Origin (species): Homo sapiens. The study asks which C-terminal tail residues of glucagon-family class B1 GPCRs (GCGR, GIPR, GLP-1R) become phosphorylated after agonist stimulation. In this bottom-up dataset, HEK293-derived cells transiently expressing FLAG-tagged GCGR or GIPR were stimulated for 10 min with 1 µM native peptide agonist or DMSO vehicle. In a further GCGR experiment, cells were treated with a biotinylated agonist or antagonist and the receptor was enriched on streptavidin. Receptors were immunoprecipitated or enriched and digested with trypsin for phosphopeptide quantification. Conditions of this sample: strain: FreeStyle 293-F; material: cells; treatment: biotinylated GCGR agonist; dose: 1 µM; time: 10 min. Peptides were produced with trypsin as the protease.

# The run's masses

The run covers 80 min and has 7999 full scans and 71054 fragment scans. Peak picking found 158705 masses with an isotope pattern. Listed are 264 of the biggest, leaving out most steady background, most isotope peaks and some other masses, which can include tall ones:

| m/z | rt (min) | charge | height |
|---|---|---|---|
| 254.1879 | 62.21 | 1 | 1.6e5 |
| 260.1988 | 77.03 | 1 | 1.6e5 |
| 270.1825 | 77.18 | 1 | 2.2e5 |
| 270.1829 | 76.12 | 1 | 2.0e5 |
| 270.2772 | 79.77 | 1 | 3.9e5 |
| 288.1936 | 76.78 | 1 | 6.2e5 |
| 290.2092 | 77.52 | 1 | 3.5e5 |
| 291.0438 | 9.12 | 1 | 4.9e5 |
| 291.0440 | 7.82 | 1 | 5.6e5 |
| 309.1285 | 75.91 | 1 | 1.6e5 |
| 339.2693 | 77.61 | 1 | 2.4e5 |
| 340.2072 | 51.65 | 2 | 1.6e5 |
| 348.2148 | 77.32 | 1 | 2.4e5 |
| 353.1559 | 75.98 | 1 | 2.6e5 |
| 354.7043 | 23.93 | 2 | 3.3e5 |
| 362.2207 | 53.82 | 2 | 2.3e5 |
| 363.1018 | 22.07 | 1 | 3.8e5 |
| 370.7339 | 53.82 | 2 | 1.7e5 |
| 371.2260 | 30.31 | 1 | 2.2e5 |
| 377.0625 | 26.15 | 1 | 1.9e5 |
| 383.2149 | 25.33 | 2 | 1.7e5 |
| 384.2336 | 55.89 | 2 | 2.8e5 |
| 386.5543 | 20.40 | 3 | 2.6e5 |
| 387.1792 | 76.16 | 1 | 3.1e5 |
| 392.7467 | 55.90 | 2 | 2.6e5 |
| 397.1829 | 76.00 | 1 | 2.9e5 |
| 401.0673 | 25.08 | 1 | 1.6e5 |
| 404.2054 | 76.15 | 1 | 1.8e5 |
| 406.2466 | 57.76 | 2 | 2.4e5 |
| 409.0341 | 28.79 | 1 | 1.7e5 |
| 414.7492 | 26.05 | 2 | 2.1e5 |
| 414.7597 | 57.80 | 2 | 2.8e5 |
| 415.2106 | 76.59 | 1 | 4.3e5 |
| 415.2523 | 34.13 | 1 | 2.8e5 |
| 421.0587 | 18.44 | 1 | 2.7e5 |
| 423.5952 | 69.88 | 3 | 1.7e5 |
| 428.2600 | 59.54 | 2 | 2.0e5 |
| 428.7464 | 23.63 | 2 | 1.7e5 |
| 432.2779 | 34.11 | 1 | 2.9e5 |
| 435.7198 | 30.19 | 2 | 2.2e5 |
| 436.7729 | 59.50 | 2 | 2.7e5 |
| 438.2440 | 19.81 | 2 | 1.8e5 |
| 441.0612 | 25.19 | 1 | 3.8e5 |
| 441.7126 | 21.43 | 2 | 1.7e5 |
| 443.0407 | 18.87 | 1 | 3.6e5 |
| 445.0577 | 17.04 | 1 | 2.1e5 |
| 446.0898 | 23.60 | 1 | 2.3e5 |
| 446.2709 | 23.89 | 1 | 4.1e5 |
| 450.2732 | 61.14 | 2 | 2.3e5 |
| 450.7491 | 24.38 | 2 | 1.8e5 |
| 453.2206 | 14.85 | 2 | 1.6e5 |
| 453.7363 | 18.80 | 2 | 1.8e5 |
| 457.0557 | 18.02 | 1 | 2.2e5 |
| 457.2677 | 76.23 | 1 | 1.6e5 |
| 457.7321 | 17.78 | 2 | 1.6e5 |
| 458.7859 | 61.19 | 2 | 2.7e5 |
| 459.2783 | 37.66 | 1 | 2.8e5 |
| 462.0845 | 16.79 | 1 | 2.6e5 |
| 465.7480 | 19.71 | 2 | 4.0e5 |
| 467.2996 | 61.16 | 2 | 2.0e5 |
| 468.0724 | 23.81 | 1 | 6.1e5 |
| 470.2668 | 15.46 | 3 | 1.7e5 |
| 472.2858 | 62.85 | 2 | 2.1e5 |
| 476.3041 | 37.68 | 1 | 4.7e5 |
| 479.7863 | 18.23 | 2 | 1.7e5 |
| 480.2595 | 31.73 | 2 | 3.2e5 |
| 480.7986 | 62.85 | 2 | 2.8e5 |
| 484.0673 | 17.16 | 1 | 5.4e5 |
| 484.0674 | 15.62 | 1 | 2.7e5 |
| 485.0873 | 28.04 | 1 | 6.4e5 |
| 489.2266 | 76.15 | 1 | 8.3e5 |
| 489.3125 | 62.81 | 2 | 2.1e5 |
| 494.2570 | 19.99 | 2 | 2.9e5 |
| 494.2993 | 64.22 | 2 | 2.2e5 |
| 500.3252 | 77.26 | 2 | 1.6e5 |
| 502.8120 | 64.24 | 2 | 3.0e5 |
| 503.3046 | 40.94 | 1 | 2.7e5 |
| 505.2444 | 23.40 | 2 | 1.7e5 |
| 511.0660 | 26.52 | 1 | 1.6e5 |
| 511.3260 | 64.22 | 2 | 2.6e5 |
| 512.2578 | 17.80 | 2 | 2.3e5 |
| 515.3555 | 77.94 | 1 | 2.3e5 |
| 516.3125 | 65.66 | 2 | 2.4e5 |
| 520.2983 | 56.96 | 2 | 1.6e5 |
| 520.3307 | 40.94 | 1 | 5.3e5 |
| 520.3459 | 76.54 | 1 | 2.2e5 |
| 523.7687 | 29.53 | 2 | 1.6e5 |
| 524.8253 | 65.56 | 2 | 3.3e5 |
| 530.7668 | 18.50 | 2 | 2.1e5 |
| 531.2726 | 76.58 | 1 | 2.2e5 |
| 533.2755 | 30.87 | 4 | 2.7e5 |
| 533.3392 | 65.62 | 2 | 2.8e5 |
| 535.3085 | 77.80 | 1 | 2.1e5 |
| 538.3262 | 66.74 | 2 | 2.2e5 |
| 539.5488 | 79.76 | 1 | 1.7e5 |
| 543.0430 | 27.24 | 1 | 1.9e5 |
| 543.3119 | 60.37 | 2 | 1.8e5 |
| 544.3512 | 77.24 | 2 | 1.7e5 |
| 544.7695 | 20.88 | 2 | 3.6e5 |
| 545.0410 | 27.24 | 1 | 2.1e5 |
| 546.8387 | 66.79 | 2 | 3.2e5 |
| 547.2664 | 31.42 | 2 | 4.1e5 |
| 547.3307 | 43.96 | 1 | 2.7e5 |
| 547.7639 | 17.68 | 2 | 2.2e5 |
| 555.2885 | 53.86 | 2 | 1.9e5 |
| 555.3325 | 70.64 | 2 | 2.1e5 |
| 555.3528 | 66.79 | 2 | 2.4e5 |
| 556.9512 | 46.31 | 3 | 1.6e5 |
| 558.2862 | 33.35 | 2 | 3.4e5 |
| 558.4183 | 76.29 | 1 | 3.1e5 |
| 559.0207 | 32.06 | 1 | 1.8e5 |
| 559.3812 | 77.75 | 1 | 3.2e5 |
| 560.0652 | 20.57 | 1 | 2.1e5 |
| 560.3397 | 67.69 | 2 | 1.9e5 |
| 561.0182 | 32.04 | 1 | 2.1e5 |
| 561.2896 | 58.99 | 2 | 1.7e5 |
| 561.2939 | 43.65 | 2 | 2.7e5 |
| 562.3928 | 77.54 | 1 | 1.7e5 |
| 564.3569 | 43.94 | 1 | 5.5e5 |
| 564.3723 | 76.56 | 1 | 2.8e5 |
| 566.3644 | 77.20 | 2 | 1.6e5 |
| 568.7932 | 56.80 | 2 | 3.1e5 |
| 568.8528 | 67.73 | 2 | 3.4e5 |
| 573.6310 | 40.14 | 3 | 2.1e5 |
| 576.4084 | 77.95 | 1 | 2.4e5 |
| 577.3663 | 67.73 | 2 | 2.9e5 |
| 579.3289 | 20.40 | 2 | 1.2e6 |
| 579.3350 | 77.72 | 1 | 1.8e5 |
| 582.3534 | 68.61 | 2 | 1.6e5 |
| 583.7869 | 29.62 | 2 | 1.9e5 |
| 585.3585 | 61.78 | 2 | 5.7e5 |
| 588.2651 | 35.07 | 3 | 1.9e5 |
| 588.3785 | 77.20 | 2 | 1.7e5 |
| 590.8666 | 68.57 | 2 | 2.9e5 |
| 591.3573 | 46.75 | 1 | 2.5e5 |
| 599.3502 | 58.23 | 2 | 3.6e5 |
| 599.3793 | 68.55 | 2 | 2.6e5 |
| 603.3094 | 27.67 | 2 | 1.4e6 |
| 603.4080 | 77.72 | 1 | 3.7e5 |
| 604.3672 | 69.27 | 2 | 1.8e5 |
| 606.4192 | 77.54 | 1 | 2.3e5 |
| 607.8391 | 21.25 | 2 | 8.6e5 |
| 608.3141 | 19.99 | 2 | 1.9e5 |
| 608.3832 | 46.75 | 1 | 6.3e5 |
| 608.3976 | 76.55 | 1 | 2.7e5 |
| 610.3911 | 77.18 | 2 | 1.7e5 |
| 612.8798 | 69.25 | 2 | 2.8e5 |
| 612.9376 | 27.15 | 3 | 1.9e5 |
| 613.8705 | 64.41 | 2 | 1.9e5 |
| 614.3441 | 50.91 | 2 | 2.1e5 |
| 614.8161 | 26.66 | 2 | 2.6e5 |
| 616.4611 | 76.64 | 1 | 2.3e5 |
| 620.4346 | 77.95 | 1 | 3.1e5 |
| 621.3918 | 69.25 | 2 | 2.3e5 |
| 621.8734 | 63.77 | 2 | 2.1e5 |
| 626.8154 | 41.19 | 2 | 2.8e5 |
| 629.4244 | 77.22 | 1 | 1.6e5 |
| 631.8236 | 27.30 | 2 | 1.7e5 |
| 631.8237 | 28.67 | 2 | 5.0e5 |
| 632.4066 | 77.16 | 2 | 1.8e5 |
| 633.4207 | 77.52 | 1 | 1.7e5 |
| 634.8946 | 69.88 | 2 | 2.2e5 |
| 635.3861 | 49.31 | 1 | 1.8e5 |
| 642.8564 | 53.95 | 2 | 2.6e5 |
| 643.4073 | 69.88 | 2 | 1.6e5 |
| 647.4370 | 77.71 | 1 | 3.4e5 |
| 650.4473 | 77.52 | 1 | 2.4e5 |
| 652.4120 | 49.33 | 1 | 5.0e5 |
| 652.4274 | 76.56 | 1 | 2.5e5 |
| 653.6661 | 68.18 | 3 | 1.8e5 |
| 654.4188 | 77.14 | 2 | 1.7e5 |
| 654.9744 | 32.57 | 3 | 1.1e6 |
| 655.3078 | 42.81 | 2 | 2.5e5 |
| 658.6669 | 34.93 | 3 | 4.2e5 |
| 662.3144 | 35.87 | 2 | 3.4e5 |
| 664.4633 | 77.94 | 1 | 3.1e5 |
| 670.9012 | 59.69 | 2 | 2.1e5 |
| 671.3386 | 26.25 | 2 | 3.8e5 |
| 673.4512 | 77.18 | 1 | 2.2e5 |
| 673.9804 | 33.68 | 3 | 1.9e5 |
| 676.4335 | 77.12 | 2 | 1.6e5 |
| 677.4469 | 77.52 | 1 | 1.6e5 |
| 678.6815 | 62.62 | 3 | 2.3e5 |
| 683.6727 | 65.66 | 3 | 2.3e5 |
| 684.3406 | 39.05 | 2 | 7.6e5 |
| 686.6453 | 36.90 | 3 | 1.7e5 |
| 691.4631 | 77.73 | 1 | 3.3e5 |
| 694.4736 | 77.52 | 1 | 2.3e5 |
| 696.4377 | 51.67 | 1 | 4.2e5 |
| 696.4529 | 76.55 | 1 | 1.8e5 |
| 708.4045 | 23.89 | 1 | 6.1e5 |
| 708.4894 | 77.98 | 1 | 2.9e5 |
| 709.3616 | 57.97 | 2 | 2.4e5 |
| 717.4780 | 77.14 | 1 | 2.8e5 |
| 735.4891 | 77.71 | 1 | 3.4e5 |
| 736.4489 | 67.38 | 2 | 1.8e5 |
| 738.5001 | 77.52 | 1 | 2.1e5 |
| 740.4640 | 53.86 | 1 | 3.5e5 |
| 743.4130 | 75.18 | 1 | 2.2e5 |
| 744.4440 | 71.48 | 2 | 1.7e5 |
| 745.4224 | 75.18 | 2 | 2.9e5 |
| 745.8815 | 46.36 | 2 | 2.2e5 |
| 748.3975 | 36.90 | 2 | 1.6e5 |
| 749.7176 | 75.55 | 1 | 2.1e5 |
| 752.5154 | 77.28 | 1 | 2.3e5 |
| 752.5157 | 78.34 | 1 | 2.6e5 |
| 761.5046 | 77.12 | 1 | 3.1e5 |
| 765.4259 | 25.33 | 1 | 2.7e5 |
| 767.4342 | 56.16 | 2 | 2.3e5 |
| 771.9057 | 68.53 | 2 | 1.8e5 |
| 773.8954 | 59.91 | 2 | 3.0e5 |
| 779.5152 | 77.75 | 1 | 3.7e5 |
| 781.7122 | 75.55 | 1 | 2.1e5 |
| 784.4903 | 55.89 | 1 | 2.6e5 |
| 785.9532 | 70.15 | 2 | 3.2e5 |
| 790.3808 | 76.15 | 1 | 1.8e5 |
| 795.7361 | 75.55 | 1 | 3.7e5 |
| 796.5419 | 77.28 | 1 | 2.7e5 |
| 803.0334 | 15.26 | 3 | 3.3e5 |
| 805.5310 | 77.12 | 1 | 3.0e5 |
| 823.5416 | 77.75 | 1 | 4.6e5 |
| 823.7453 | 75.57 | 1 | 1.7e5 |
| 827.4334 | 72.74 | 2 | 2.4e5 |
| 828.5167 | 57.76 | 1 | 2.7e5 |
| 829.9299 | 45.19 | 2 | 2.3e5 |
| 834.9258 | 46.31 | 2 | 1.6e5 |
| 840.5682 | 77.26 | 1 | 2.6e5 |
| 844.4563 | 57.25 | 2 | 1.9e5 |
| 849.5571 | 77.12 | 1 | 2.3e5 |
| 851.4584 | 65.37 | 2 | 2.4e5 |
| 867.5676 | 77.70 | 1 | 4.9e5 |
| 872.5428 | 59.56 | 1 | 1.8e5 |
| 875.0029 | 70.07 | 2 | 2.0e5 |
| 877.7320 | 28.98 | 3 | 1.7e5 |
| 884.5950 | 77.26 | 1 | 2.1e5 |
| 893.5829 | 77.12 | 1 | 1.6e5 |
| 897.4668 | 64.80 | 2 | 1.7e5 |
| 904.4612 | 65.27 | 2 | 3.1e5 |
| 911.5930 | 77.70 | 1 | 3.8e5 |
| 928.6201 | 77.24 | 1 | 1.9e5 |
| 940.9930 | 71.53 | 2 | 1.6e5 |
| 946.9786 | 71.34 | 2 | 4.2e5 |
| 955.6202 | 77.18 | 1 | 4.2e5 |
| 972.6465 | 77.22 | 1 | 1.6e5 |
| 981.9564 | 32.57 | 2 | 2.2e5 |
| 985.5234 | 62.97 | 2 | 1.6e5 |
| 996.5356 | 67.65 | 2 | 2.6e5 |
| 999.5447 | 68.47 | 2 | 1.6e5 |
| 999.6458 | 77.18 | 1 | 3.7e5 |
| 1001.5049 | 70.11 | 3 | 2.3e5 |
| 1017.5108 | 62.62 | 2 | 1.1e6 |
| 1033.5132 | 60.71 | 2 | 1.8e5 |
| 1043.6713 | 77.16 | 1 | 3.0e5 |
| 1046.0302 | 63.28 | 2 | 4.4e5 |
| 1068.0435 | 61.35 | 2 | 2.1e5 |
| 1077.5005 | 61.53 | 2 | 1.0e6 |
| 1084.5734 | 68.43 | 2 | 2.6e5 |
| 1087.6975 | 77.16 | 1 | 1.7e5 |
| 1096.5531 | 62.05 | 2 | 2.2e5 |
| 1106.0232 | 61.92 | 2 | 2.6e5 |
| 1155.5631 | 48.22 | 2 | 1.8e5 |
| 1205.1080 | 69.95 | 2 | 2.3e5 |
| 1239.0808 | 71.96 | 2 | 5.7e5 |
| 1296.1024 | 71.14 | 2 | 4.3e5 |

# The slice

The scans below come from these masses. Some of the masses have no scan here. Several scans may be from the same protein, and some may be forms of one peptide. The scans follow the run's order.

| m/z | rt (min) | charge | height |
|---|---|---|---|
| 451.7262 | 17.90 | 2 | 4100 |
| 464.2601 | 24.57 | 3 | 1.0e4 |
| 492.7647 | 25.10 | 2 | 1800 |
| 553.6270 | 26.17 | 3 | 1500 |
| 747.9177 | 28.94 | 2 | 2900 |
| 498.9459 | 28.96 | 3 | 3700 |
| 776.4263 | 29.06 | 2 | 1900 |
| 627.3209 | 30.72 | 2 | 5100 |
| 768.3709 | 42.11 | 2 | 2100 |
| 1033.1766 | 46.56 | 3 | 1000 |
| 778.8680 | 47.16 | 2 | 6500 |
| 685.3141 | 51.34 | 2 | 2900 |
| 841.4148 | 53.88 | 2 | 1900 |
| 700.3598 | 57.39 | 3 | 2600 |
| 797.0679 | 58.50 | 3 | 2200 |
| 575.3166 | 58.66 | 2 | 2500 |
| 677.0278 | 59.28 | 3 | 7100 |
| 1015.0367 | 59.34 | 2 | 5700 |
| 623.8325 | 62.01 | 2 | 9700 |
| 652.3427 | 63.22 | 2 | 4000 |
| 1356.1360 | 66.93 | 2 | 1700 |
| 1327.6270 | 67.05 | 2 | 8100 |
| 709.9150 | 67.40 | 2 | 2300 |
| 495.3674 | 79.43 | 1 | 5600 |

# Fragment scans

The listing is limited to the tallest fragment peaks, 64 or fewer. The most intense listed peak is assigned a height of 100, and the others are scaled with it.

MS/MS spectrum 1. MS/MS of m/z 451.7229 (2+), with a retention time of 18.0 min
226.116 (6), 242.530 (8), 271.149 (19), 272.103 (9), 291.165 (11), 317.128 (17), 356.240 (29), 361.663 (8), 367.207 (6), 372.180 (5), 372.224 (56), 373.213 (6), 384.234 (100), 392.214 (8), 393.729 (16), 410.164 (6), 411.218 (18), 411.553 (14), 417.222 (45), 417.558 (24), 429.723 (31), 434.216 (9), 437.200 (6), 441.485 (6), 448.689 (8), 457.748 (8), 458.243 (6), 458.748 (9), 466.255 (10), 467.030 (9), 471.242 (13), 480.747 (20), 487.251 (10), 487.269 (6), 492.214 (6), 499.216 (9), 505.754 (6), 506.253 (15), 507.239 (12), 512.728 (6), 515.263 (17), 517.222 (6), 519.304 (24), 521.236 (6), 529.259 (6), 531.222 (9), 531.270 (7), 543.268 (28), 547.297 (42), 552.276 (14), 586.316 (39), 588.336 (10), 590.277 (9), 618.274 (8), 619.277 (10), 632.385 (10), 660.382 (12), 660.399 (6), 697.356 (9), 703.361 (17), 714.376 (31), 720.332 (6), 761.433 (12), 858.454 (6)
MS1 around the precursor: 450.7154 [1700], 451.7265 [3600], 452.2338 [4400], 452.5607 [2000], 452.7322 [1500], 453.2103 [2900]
Best hit: [+57.0215]-MQVDPQK (fairly confident); or M[+57.0215]QVDPQK (doubtful)
Explained peaks (first sequence): 372.224 = y3 | 586.316 = y5 | 714.376 = y6 | 317.128 = b2 | 487.251 = y4 | 697.356 = y6-NH3 | 531.222 = b4

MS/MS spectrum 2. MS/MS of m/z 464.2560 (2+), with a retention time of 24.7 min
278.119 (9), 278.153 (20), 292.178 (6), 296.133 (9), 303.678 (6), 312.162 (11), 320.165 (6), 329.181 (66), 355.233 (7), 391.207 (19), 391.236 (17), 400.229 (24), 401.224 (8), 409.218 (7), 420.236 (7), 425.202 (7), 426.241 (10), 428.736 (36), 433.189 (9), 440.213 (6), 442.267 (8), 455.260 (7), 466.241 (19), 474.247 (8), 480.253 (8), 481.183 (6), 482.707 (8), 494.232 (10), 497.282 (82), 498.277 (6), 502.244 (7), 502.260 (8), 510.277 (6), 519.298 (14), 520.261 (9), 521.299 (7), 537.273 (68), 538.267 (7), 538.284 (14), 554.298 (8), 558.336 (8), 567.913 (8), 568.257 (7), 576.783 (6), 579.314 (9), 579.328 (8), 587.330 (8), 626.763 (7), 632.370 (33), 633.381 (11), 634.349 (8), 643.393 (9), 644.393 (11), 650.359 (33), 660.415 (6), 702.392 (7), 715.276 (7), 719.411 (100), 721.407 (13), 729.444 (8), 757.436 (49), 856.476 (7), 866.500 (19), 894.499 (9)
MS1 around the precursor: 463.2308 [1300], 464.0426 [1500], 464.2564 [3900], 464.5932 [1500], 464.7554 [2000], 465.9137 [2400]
Best hit: AHSIQIMK (confident)
Explained peaks: 719.411 = y6 | 537.273 = b5 | 329.181 = int. SIQ | 428.736 = y7++ | 650.359 = b6 | 632.370 = y5 | 278.153 = y2 | 466.241 = int. HSIQ | 391.207 = b7++ | 391.236 = y3 | 519.298 = y4 | 520.261 = b5-NH3 | 278.119 = b3-H2O | 296.133 = b3 | 442.267 = int. SIQI | 502.260 = y4-NH3 | 355.233 = int. IQI | 409.218 = b4 | 702.392 = y6-NH3 | 455.260 = precursor-H2O++ | 856.476 = y7
Probably co-isolated: LRPLYNHPAGPR, charge 3, m/z 464.26; its peaks: 400.229 = y4 | 497.282 = y5 | 643.393 = b5 | 757.436 = b6

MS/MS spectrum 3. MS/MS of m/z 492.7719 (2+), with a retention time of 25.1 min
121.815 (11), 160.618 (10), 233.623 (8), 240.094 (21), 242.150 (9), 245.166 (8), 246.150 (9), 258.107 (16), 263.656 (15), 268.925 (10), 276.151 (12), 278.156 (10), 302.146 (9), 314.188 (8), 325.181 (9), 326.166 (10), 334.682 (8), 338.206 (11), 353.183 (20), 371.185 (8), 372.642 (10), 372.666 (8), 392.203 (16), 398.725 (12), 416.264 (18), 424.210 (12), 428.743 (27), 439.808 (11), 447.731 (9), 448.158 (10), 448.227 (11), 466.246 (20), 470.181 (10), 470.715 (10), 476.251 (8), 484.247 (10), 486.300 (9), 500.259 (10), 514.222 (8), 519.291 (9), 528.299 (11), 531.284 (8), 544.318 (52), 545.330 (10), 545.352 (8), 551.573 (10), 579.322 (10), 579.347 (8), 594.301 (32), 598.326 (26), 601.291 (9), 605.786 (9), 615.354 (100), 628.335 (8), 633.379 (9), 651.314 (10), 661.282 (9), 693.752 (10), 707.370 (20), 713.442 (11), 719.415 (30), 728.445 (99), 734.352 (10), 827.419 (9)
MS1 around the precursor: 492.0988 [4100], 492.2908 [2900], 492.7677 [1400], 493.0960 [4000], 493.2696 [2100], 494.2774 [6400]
Relative to scan 2, the neutral mass is about 57.03 Da heavier. The peaks in common include scan 2's y2, y4, y6 and y7++. Moved by the same mass: that scan's b4 to 466.246, b5 to 594.301.
Best hit: [+57.0215]-AHSIQIMK (fairly confident)
Explained peaks: 615.354 = y5-NH3 | 594.301 = b5 | 719.415 = y6 | 428.743 = y7++ | 707.370 = b6 | 466.246 = b4 | 448.227 = b4-H2O | 278.156 = y2 | 484.247 = precursor-NH3++ | 519.291 = y4 | 233.623 = b4++

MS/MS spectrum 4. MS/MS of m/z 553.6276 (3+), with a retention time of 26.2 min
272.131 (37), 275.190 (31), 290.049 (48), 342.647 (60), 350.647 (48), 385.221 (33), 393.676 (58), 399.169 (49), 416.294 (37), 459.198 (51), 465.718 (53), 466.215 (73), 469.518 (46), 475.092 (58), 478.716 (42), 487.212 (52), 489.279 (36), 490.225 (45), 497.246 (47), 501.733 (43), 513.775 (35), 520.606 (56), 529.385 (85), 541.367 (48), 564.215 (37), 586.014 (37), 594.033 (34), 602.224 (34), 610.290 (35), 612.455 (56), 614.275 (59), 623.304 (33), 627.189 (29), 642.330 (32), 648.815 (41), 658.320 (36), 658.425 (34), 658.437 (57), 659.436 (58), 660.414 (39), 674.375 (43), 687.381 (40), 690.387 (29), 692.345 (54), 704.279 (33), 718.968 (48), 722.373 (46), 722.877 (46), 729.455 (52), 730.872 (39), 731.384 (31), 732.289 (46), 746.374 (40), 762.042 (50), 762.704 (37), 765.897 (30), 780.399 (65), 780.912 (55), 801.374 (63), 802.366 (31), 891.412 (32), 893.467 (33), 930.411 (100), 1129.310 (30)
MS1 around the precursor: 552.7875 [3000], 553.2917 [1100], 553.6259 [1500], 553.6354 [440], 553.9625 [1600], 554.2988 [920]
Best hit: VVDRDSEEAEIIRK (confident)
Explained peaks: 930.411 = b8 | 529.385 = y4 | 780.399 = y13++ | 801.374 = b7 | 520.606 = y13+++ | 465.718 = b8++ | 729.455 = y6 | 730.872 = y12++ | 416.294 = y3 | 658.425 = y5

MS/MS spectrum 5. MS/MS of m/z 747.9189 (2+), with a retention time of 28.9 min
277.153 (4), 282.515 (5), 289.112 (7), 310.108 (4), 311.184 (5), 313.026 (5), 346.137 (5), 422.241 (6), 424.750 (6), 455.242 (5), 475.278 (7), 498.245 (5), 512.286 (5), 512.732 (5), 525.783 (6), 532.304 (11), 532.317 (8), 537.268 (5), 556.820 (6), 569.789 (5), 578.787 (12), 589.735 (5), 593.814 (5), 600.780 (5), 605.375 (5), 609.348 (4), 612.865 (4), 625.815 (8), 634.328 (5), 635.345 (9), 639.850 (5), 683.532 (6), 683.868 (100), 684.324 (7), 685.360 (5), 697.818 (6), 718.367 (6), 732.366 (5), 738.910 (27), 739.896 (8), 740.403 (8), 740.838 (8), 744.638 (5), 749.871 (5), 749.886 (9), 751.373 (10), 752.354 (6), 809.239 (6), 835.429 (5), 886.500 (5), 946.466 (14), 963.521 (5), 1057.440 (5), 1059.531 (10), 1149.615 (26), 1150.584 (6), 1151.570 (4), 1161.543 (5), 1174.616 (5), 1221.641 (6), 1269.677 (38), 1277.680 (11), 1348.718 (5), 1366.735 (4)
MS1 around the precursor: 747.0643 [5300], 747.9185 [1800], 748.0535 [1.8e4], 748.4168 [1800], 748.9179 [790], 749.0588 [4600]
Best hit: KPPLLNNADSVQAK (confident)
Explained peaks: 683.868 = y13++ | 1269.677 = y12 | 738.910 = precursor-H2O++ | 1149.615 = b11 | 946.466 = y9 | 1277.680 = b12 | 532.304 = y5 | 1059.531 = y10 | 635.345 = y12++ | 525.783 = b10++ | 718.367 = y7 | 424.750 = b8++ | 963.521 = b9 | 1348.718 = b13 | 1366.735 = y13

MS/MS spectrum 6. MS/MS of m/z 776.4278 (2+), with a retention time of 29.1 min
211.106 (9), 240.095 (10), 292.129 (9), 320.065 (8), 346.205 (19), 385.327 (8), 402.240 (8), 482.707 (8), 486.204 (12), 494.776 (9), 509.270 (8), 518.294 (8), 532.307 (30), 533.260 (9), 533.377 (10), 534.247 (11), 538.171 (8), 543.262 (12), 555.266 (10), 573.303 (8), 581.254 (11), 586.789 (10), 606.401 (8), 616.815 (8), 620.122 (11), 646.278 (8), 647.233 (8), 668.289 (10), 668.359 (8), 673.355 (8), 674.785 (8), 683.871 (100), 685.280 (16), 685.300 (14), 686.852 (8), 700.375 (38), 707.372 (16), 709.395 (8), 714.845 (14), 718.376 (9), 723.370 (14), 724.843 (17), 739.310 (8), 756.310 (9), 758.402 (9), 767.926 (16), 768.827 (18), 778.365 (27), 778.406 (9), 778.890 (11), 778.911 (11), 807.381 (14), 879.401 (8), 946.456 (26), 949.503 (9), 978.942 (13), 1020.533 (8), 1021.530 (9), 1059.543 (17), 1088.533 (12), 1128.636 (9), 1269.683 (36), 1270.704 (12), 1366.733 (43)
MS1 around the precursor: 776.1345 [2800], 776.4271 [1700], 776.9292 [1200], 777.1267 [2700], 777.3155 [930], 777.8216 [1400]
Against scan 5, the neutral mass is about 57.02 Da heavier. Recurring here: scan 5's y5, y7, y9, y10, y12, y13 and y13++. Shifted by that mass: scan 5's b9 to 1020.533.
Best hit: [+57.0215]-KPPLLNNADSVQAK (fairly confident)
Explained peaks: 683.871 = y13++ | 1366.733 = y13 | 700.375 = y7-H2O | 1269.683 = y12 | 532.307 = y5 | 946.456 = y9 | 346.205 = y3 | 1059.543 = y10 | 767.926 = precursor-NH3++ | 1021.530 = b9 isotope | 718.376 = y7 | 606.401 = b5 | 1020.533 = b9

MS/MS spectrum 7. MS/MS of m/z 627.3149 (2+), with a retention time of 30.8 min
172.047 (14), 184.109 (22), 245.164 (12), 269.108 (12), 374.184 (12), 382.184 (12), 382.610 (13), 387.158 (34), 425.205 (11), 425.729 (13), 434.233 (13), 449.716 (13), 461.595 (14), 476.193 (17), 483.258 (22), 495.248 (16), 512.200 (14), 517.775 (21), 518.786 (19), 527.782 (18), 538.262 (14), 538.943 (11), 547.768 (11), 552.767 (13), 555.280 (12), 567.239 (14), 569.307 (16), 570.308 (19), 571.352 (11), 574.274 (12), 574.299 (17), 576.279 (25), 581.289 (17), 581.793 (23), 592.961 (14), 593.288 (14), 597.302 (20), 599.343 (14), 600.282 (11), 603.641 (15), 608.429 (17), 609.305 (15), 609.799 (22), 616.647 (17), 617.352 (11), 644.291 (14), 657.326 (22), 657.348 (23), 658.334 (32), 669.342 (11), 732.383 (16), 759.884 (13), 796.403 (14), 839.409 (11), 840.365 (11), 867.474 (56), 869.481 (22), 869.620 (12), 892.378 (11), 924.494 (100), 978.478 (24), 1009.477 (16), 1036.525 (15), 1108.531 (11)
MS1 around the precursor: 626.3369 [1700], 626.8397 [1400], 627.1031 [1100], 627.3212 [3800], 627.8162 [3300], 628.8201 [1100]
Best hit: no confident match

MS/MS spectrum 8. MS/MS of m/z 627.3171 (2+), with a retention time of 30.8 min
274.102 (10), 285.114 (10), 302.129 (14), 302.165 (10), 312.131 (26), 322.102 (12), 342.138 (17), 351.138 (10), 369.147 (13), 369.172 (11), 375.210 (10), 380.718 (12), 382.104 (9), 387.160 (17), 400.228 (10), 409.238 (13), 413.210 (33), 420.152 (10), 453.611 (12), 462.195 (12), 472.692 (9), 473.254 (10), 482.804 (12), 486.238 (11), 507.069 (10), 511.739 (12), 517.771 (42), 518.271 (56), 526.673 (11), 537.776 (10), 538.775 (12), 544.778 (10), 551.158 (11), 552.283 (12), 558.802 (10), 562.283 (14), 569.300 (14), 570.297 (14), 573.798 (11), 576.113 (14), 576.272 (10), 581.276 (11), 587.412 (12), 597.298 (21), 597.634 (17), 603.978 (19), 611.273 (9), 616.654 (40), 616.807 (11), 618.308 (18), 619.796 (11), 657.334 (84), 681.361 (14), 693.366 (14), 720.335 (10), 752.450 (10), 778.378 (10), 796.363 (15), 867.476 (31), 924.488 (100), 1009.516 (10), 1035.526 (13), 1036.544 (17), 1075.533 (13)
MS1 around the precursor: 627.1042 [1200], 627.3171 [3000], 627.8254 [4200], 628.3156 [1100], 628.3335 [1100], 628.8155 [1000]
Best hit: [+57.0215]-GSQGPLPFHEK (leaning)
Explained peaks: 924.488 = y8 | 657.334 = y5 | 518.271 = y9-NH3++ | 517.771 = y9-H2O++ | 413.210 = y3 | 867.476 = y7 | 312.131 = b3-H2O | 597.298 = b6 | 618.308 = precursor-H2O++ | 387.160 = b4 | 570.297 = y10++ | 569.300 = a6 | 1035.526 = y9-NH3 | 369.147 = b4-H2O

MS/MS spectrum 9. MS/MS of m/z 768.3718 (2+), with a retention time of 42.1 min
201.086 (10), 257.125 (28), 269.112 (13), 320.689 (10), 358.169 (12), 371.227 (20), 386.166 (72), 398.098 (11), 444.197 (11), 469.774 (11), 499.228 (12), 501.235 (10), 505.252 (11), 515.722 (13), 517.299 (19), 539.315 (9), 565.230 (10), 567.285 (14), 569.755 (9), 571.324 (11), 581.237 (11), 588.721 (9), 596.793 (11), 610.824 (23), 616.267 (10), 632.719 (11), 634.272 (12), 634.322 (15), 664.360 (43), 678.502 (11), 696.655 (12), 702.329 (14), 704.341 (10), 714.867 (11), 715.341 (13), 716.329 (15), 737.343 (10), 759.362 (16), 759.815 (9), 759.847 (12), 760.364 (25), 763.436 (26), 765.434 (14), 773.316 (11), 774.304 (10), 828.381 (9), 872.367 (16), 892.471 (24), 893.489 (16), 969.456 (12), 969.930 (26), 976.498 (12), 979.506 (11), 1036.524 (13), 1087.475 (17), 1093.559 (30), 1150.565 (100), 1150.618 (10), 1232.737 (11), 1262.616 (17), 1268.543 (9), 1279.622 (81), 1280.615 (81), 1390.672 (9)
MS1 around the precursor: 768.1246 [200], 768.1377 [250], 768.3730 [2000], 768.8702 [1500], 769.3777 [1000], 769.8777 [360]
Best hit: [+57.0215]-AQEGGGSEVFQELK (fairly confident)
Explained peaks: 1150.565 = y11 | 1280.615 = y12 isotope | 1279.622 = y12 | 386.166 = b3 | 664.360 = y5 | 1093.559 = y10 | 257.125 = b2 | 763.436 = y6 | 892.471 = y7 | 371.227 = y3-H2O | 517.299 = y4 | 759.362 = precursor-H2O++ | 872.367 = b9 | 567.285 = y11-NH3++ | 1036.524 = y9 | 358.169 = a3 | 759.847 = precursor-NH3++ | 979.506 = y8 | 773.316 = b8 | 704.341 = y13++ | 1390.672 = y13-NH3

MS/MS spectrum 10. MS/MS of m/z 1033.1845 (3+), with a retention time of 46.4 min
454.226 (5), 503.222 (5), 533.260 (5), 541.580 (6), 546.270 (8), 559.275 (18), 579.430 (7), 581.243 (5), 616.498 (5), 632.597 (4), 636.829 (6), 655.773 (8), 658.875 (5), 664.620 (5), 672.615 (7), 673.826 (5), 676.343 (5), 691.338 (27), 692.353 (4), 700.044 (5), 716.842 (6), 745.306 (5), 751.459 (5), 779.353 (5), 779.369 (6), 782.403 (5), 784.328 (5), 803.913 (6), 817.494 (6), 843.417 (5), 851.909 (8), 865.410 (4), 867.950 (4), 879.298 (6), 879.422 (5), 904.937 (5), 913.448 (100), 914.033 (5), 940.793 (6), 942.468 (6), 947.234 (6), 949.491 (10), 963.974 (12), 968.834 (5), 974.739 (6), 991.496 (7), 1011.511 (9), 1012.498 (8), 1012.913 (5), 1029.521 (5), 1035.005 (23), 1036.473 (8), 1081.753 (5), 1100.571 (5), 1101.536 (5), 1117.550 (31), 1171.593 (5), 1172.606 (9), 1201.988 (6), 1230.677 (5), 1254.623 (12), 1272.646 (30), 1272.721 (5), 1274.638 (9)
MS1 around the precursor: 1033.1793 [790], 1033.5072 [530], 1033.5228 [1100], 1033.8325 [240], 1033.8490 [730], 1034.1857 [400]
Best hit: IFPPETSASVAATPPPSTASAPAAVNSSASADK (fairly confident)
Explained peaks: 913.448 = y20++ | 1117.550 = y12 | 1272.646 = b13 | 1035.005 = y23++ | 559.275 = y12++ | 963.974 = y21++ | 1254.623 = b13-H2O | 1011.511 = b10-H2O | 454.226 = int. PPSTA | 1029.521 = b10 | 1171.593 = b12 | 904.937 = y20-NH3++ | 673.826 = y15++ | 779.353 = y8 | 843.417 = b8 | 1100.571 = b11

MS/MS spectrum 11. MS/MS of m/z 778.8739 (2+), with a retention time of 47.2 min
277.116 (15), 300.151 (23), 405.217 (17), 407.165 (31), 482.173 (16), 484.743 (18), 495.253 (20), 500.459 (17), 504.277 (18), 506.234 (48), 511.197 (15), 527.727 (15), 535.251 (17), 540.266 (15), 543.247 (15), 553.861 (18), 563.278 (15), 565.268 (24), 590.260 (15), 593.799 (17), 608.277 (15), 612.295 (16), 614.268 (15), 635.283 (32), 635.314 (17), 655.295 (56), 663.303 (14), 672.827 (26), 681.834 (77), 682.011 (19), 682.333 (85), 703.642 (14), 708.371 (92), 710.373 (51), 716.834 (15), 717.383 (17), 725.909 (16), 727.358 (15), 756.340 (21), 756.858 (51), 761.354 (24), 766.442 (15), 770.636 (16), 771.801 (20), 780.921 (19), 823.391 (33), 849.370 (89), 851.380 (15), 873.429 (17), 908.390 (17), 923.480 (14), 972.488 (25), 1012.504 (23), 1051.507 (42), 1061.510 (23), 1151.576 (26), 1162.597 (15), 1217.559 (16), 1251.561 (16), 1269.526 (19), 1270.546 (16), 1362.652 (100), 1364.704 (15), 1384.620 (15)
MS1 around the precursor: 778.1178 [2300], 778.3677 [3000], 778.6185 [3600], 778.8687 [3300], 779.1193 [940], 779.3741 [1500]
Best hit: [+57.0215]-HPDVEVDGFSELR (leaning); or H[+57.0215]PDVEVDGFSELR (doubtful)
Explained peaks (first sequence): 1362.652 = y12 | 708.371 = y6 | 849.370 = b7 | 682.333 = y12++ isotope | 681.834 = y12++ | 655.295 = int. PDVEVD | 506.234 = b4 | 1051.507 = y9 | 823.391 = y7 | 635.283 = b5 | 407.165 = b3 | 672.827 = y12-H2O++ | 1269.526 = b11 | 504.277 = y4 | 540.266 = int. PDVEV

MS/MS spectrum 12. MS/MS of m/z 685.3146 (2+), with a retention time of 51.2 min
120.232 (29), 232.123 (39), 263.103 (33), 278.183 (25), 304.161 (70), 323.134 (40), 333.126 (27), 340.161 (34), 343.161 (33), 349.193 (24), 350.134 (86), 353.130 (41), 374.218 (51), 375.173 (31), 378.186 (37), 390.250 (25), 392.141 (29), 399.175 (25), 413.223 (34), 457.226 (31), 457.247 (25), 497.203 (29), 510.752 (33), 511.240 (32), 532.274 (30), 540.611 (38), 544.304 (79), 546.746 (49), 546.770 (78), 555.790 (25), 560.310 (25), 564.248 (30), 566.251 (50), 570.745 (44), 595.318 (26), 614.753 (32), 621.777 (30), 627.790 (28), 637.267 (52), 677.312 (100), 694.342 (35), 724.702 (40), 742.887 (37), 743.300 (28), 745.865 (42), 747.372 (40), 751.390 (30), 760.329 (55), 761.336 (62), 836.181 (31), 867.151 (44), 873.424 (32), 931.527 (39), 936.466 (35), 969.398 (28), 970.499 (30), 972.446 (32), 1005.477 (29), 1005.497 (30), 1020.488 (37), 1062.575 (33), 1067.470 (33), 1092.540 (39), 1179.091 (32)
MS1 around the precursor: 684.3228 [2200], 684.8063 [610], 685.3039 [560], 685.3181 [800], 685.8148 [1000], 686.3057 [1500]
Best hit: DYAFIH[+57.0215]FDER (fairly confident)
Explained peaks: 350.134 = b3 | 304.161 = y2 | 760.329 = y5 | 566.251 = y4 | 1020.488 = y7 | 510.752 = y7++ | 873.424 = y6 | 497.203 = b4 | 627.790 = y9++ | 743.300 = y5-NH3

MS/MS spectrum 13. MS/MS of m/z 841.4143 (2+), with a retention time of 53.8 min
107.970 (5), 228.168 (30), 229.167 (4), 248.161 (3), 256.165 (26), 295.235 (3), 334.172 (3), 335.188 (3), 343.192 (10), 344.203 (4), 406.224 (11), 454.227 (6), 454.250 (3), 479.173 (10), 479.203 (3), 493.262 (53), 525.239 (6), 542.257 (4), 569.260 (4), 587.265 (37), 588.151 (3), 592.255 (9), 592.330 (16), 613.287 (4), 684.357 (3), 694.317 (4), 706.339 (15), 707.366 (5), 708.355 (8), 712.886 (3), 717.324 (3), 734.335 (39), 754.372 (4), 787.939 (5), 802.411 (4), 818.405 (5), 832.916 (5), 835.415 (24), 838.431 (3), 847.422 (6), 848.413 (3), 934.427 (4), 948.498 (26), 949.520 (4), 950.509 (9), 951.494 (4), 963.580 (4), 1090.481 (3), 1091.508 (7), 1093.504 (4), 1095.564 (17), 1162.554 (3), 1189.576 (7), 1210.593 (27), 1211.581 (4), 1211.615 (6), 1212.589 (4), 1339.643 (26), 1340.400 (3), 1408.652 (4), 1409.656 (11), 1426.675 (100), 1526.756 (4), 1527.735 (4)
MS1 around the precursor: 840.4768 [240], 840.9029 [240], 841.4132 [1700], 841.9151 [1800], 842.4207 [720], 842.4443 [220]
Best hit: [+57.0215]-VVSEDFLQDVSASTK (leaning)
Explained peaks: 1426.675 = y13 | 493.262 = y5 | 734.335 = b6 | 587.265 = b5 | 228.168 = a2 | 1210.593 = y11 | 256.165 = b2 | 1339.643 = y12 | 948.498 = y9 | 835.415 = y8 | 1095.564 = y10 | 592.330 = y6 | 706.339 = a6 | 1409.656 = y13-NH3 | 406.224 = y4 | 479.173 = int. SEDF | 343.192 = b3 | 1189.576 = b10 | 454.227 = b4-H2O | 847.422 = b7 | 707.366 = y7 | 832.916 = precursor-NH3++ | 1408.652 = y13-H2O | 754.372 = y14-H2O++ | 569.260 = b5-H2O | 335.188 = y3 | 248.161 = y2

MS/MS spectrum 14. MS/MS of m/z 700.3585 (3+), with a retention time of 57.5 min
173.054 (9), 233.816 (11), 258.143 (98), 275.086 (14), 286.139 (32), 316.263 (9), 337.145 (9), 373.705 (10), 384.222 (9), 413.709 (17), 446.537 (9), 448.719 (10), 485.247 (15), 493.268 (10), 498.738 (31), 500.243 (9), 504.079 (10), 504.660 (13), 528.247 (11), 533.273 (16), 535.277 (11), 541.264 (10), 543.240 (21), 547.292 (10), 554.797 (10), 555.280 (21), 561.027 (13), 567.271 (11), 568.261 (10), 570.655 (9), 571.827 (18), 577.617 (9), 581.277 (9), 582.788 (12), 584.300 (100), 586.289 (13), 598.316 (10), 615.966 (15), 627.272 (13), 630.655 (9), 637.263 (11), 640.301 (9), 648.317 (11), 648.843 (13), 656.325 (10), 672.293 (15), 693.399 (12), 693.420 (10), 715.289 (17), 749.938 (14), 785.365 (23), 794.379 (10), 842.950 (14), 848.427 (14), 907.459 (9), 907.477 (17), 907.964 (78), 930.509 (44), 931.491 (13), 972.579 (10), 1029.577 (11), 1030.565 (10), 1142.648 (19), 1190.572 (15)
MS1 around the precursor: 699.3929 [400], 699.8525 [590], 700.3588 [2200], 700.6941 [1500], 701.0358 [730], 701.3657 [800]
Best hit: [+57.0215]-DLEGENIEIVFAKPPDQK (tentative)
Explained peaks: 584.300 = y5 | 258.143 = a2 | 930.509 = y8 | 286.139 = b2 | 1142.648 = y10 | 571.827 = y10++ | 907.477 = y16++ | 715.289 = b6 | 842.950 = y15++ | 1029.577 = y9 | 567.271 = y5-NH3 | 173.054 = b1

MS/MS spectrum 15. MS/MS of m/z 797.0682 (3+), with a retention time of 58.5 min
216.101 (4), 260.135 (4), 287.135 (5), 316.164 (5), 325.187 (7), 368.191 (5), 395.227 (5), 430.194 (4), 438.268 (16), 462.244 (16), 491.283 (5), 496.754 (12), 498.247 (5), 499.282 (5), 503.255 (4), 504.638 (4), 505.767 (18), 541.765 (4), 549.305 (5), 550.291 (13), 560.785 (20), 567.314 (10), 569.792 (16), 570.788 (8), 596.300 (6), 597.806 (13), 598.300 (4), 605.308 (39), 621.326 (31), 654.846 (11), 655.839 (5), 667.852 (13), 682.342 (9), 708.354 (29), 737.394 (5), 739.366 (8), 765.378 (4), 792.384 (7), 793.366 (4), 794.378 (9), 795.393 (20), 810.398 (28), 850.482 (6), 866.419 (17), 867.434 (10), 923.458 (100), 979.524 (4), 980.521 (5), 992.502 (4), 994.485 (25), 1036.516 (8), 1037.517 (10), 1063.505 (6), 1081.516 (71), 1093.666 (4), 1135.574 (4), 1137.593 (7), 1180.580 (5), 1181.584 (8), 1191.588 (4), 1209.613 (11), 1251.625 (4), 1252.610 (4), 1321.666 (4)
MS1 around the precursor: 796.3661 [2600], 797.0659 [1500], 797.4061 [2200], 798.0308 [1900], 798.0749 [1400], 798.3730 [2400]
Best hit: [+57.0215]-GPLLEDGALSQAVSAGASSPEFTK (doubtful)
Explained peaks: 923.458 = y9 | 1081.516 = y11 | 621.326 = y5 | 708.354 = y6 | 810.398 = b8 | 994.485 = y10 | 795.393 = y7 | 866.419 = y8 | 438.268 = b4 | 1209.613 = b12 | 567.314 = b5 | 682.342 = b6 | 739.366 = b7 | 792.384 = b8-H2O | 325.187 = b3 | 1063.505 = y11-H2O | 549.305 = b5-H2O | 1180.580 = y12 | 395.227 = y3 | 287.135 = int. SQA | 992.502 = b10-H2O | 1191.588 = b12-H2O | 1251.625 = y13

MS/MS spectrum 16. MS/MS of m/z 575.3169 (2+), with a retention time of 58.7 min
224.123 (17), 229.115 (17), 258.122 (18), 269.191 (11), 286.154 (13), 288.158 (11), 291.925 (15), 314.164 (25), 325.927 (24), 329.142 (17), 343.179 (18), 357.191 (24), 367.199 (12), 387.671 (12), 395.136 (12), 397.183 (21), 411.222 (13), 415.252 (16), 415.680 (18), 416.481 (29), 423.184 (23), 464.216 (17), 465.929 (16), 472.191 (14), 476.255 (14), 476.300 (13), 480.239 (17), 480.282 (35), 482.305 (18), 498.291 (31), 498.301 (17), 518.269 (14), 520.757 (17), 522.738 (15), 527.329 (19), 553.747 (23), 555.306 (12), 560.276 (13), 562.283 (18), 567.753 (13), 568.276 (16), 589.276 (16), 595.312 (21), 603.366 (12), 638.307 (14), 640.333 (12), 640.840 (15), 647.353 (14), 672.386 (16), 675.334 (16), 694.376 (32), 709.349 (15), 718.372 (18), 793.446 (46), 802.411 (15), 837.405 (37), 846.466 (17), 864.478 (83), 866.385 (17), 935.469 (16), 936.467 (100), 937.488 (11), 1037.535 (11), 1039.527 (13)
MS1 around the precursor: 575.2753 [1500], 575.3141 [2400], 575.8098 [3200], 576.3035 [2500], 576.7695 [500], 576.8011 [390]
Best hit: VWAVVDLYGK (confident)
Explained peaks: 864.478 = y8 | 793.446 = y7 | 480.282 = y4 | 694.376 = y6 | 357.191 = b3 | 595.312 = y5 | 846.466 = y8-H2O | 286.154 = b2 | 367.199 = y3

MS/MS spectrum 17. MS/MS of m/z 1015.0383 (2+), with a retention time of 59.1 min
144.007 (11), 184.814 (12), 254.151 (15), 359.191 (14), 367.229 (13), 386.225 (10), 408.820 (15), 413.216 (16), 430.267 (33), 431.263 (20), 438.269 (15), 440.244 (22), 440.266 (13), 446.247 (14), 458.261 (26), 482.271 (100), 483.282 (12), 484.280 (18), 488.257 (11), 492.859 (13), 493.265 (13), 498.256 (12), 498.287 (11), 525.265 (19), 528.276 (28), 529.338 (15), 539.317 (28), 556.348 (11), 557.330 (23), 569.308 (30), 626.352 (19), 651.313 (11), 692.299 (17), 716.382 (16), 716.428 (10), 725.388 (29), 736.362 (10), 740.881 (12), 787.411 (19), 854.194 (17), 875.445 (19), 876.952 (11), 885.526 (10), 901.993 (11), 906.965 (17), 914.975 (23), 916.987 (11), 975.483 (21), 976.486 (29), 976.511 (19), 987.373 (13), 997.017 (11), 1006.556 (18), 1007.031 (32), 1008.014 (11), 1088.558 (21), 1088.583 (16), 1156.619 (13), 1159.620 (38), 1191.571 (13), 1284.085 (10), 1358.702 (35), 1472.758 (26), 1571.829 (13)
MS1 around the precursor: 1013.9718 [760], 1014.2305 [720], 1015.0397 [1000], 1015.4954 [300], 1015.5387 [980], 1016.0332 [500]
Best hit: SLTGVVNAQALTSAFSPHTK (confident)
Explained peaks: 482.271 = y4 | 1159.620 = y11 | 1358.702 = y13 | 430.267 = a5 | 569.308 = y5 | 725.388 = b8-NH3 | 539.317 = b6-H2O | 1472.758 = y14 | 458.261 = b5 | 557.330 = b6 | 914.975 = y18++ | 440.244 = b5-H2O | 975.483 = y9 | 787.411 = y7 | 716.382 = y6 | 413.216 = int. VNAQ | 1088.583 = y10 | 529.338 = a6 | 359.191 = b4 | 1571.829 = y15

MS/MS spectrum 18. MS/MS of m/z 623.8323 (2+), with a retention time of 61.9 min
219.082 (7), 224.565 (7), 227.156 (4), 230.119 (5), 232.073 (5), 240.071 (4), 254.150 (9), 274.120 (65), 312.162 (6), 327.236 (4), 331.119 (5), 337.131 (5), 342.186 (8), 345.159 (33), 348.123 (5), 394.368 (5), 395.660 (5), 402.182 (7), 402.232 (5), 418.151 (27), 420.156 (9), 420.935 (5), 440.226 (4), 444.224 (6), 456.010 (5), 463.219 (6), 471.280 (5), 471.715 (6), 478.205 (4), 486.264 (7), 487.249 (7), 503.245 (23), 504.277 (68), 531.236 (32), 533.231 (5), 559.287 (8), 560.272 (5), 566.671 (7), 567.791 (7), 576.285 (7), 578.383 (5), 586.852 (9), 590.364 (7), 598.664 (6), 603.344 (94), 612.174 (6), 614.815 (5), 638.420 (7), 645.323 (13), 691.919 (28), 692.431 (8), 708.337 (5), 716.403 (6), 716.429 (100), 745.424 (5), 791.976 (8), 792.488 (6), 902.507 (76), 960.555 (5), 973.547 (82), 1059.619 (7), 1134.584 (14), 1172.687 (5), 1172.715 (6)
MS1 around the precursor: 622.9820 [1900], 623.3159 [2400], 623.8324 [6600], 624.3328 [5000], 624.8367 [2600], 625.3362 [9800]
Best hit: LC[+57.0215]AWLVSELR (confident)
Explained peaks: 716.429 = y6 | 603.344 = y5 | 973.547 = y8 | 902.507 = y7 | 504.277 = y4 | 274.120 = b2 | 345.159 = b3 | 531.236 = b4 | 418.151 = int. C[+57.0215]AW | 503.245 = a4 | 486.264 = y4-H2O | 487.249 = y4-NH3 | 232.073 = int. C[+57.0215]A

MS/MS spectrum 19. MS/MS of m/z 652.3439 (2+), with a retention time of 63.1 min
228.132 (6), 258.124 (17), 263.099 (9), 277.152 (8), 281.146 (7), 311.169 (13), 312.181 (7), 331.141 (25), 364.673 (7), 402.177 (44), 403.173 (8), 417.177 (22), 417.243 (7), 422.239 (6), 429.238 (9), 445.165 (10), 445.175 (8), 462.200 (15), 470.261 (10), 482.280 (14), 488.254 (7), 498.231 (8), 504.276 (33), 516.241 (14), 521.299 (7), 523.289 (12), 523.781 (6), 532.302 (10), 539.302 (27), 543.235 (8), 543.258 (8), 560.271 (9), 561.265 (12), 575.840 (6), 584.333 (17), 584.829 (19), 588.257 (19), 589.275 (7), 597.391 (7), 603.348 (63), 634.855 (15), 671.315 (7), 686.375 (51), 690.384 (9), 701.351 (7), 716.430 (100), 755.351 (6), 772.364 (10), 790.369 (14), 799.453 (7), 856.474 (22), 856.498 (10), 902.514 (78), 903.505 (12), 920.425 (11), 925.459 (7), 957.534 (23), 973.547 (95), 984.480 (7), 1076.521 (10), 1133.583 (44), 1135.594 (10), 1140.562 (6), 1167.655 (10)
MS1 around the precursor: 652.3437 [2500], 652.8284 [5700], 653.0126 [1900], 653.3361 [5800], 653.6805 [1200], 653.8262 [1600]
Compared with scan 18, this peptide measures about 57.02 Da heavier. Shared peaks include scan 18's y4, y5, y6, y7 and y8. Moved by the same mass: that scan's b2 to 331.141, b3 to 402.177, b4 to 588.257.
Best hit: [+57.0215]-LC[+57.0215]AWLVSELR (fairly confident)
Explained peaks: 716.430 = y6 | 973.547 = y8 | 902.514 = y7 | 603.348 = y5 | 1133.583 = y9 | 402.177 = b3 | 504.276 = y4 | 331.141 = b2 | 588.257 = b4 | 258.124 = int. AW | 701.351 = b5 | 417.243 = y3

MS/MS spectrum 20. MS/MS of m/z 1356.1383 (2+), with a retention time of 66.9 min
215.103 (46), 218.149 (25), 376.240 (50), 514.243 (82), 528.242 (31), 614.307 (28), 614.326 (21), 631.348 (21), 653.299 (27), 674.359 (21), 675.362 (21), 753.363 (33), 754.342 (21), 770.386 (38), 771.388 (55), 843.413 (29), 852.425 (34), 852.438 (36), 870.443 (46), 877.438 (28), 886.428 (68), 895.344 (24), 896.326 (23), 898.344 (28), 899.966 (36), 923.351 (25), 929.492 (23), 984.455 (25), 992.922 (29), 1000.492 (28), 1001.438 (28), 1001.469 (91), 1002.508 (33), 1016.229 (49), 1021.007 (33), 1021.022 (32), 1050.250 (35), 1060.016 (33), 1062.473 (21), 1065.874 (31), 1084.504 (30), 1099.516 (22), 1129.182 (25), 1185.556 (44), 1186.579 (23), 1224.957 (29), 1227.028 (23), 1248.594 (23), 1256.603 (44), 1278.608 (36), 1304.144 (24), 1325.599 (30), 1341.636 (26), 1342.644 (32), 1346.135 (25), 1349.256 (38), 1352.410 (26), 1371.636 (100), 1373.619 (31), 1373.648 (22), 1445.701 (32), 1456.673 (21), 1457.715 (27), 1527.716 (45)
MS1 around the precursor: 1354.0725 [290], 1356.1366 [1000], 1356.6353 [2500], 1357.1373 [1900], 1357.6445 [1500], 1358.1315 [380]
Best hit: [+57.0215]-VWGNVGTVEWADPIEDPDPEVMAK (tentative)
Explained peaks: 1371.636 = b12 | 1001.469 = y9 | 514.243 = b4 | 886.428 = y8 | 771.388 = b7 | 870.443 = b8 | 1185.556 = b10 | 1256.603 = b11 | 852.438 = b8-H2O | 753.363 = b7-H2O | 653.299 = b6-NH3 | 218.149 = y2 | 1099.516 = y20++ | 674.359 = y6 | 754.342 = b7-NH3

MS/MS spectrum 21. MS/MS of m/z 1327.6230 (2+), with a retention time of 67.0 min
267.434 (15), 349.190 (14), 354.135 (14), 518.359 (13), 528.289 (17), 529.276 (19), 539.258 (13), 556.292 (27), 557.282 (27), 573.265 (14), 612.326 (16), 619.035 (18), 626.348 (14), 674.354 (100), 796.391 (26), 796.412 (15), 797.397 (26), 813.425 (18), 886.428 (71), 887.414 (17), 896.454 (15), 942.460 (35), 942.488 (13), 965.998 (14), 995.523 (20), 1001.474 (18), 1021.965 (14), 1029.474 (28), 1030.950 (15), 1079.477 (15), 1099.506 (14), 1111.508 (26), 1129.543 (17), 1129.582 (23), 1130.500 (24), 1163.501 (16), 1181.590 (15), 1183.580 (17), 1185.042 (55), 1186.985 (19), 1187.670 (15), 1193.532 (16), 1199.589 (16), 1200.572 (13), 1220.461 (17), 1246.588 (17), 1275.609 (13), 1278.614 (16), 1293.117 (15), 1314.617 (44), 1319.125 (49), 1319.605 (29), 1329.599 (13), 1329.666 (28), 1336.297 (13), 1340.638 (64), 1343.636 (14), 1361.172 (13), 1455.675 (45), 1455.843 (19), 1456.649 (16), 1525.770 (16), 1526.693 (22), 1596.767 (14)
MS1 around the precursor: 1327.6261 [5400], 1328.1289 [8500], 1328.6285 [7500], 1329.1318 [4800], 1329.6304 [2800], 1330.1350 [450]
Best hit: VWGNVGTVEWADPIEDPDPEVMAK (confident)
Explained peaks: 674.354 = y6 | 886.428 = y8 | 1340.638 = y12 | 1185.042 = y22++ | 1319.125 = precursor-NH3++ | 1455.675 = y13 | 1314.617 = b12 | 942.460 = b9 | 556.292 = b5 | 796.391 = b8-NH3 | 797.397 = b8-NH3 isotope | 1111.508 = b10-NH3 | 1130.500 = y10 | 1526.693 = y14 | 813.425 = b8 | 1001.474 = y9 | 528.289 = a5 | 1199.589 = b11 | 1181.590 = b11-H2O | 1099.506 = y20++ | 349.190 = y3 | 539.258 = b5-NH3

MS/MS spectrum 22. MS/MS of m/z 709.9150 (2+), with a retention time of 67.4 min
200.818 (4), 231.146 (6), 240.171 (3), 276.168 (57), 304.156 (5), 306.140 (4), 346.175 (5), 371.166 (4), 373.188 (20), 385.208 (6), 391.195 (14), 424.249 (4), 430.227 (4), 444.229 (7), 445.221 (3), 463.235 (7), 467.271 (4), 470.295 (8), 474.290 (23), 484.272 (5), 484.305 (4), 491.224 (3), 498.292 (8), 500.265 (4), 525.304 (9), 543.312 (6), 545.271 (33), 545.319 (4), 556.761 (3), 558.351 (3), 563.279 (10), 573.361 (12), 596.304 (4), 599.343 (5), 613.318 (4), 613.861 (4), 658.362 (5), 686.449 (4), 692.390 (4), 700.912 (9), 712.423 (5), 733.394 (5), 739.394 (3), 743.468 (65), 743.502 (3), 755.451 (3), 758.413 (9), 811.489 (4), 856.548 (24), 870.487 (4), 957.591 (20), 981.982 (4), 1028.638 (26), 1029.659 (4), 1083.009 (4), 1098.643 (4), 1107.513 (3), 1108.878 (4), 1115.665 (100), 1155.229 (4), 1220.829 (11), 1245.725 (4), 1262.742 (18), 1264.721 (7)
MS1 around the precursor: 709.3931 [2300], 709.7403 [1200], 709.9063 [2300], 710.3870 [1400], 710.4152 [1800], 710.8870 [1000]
Best hit: [+57.0215]-VFSATLGLVDIVK (fairly confident)
Explained peaks: 1115.665 = y11 | 743.468 = y7 | 276.168 = a2 | 545.271 = b5-H2O | 1028.638 = y10 | 856.548 = y8 | 474.290 = y4 | 373.188 = b3-H2O | 957.591 = y9 | 1262.742 = y12 | 391.195 = b3 | 573.361 = y5 | 563.279 = b5 | 700.912 = precursor-H2O++ | 470.295 = y9-H2O++ | 444.229 = b4-H2O | 385.208 = int. GLVD | 658.362 = b6-H2O | 733.394 = b7 | 686.449 = y6 | 1245.725 = y12-NH3 | 1098.643 = y11-NH3

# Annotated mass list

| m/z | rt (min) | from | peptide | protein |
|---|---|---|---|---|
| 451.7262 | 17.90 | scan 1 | [+57.0215]-MQVDPQK (site uncertain) | SLC25A3 |
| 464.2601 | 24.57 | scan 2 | AHSIQIMK | RPL18A |
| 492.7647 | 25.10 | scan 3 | [+57.0215]-AHSIQIMK | RPL18A |
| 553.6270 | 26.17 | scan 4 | VVDRDSEEAEIIRK | PARP1 |
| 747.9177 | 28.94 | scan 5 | KPPLLNNADSVQAK | PARP1 |
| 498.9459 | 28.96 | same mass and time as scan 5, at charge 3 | KPPLLNNADSVQAK | PARP1 |
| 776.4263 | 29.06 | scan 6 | [+57.0215]-KPPLLNNADSVQAK | PARP1 |
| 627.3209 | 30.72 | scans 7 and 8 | [+57.0215]-GSQGPLPFHEK (uncertain) | SLC25A10, if the peptide is right |
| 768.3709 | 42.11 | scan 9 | [+57.0215]-AQEGGGSEVFQELK | FAM98A |
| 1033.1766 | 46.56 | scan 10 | IFPPETSASVAATPPPSTASAPAAVNSSASADK | PARP1 |
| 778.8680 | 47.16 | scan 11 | [+57.0215]-HPDVEVDGFSELR (site uncertain) | PARP1 |
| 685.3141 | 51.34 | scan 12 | DYAFIH[+57.0215]FDER | SYNCRIP |
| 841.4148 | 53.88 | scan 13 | [+57.0215]-VVSEDFLQDVSASTK (uncertain) | PARP1, if the peptide is right |
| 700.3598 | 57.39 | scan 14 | [+57.0215]-DLEGENIEIVFAKPPDQK (only a guess) | SYNCRIP, if the peptide is right |
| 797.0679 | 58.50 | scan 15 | [+57.0215]-GPLLEDGALSQAVSAGASSPEFTK (only a guess) | FAM98A, if the peptide is right |
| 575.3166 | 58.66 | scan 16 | VWAVVDLYGK | NEURL4 |
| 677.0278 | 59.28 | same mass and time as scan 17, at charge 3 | SLTGVVNAQALTSAFSPHTK | PHGDH |
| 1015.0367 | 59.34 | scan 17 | SLTGVVNAQALTSAFSPHTK | PHGDH |
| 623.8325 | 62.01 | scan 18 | LC[+57.0215]AWLVSELR | FAM98A |
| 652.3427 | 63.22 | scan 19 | [+57.0215]-LC[+57.0215]AWLVSELR | FAM98A |
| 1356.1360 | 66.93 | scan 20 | [+57.0215]-VWGNVGTVEWADPIEDPDPEVMAK (only a guess) | SYNCRIP, if the peptide is right |
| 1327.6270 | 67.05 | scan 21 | VWGNVGTVEWADPIEDPDPEVMAK | SYNCRIP |
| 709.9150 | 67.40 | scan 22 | [+57.0215]-VFSATLGLVDIVK | PARP1 |
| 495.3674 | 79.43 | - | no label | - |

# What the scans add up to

- Scans 4, 5, 6, 10, 11 and 22: 5 peptides of Poly [ADP-ribose] polymerase 1 (PARP1, P09874). These scans cover residues 66-78, 356-388, 552-564, 748-761 and 803-816 of its 1014 residues. Scan 13 may belong here too.
- Scans 9, 18 and 19: 2 peptides of Protein FAM98A (FAM98A, Q8NCA5). These scans cover residues 45-54 and 134-147 of its 518 residues. Scan 15 may belong here too.
- Scans 12 and 21: 2 peptides of Heterogeneous nuclear ribonucleoprotein Q (SYNCRIP, O60506). These scans cover residues 313-336 and 372-381 of its 623 residues. Scans 14 and 20 may belong here too.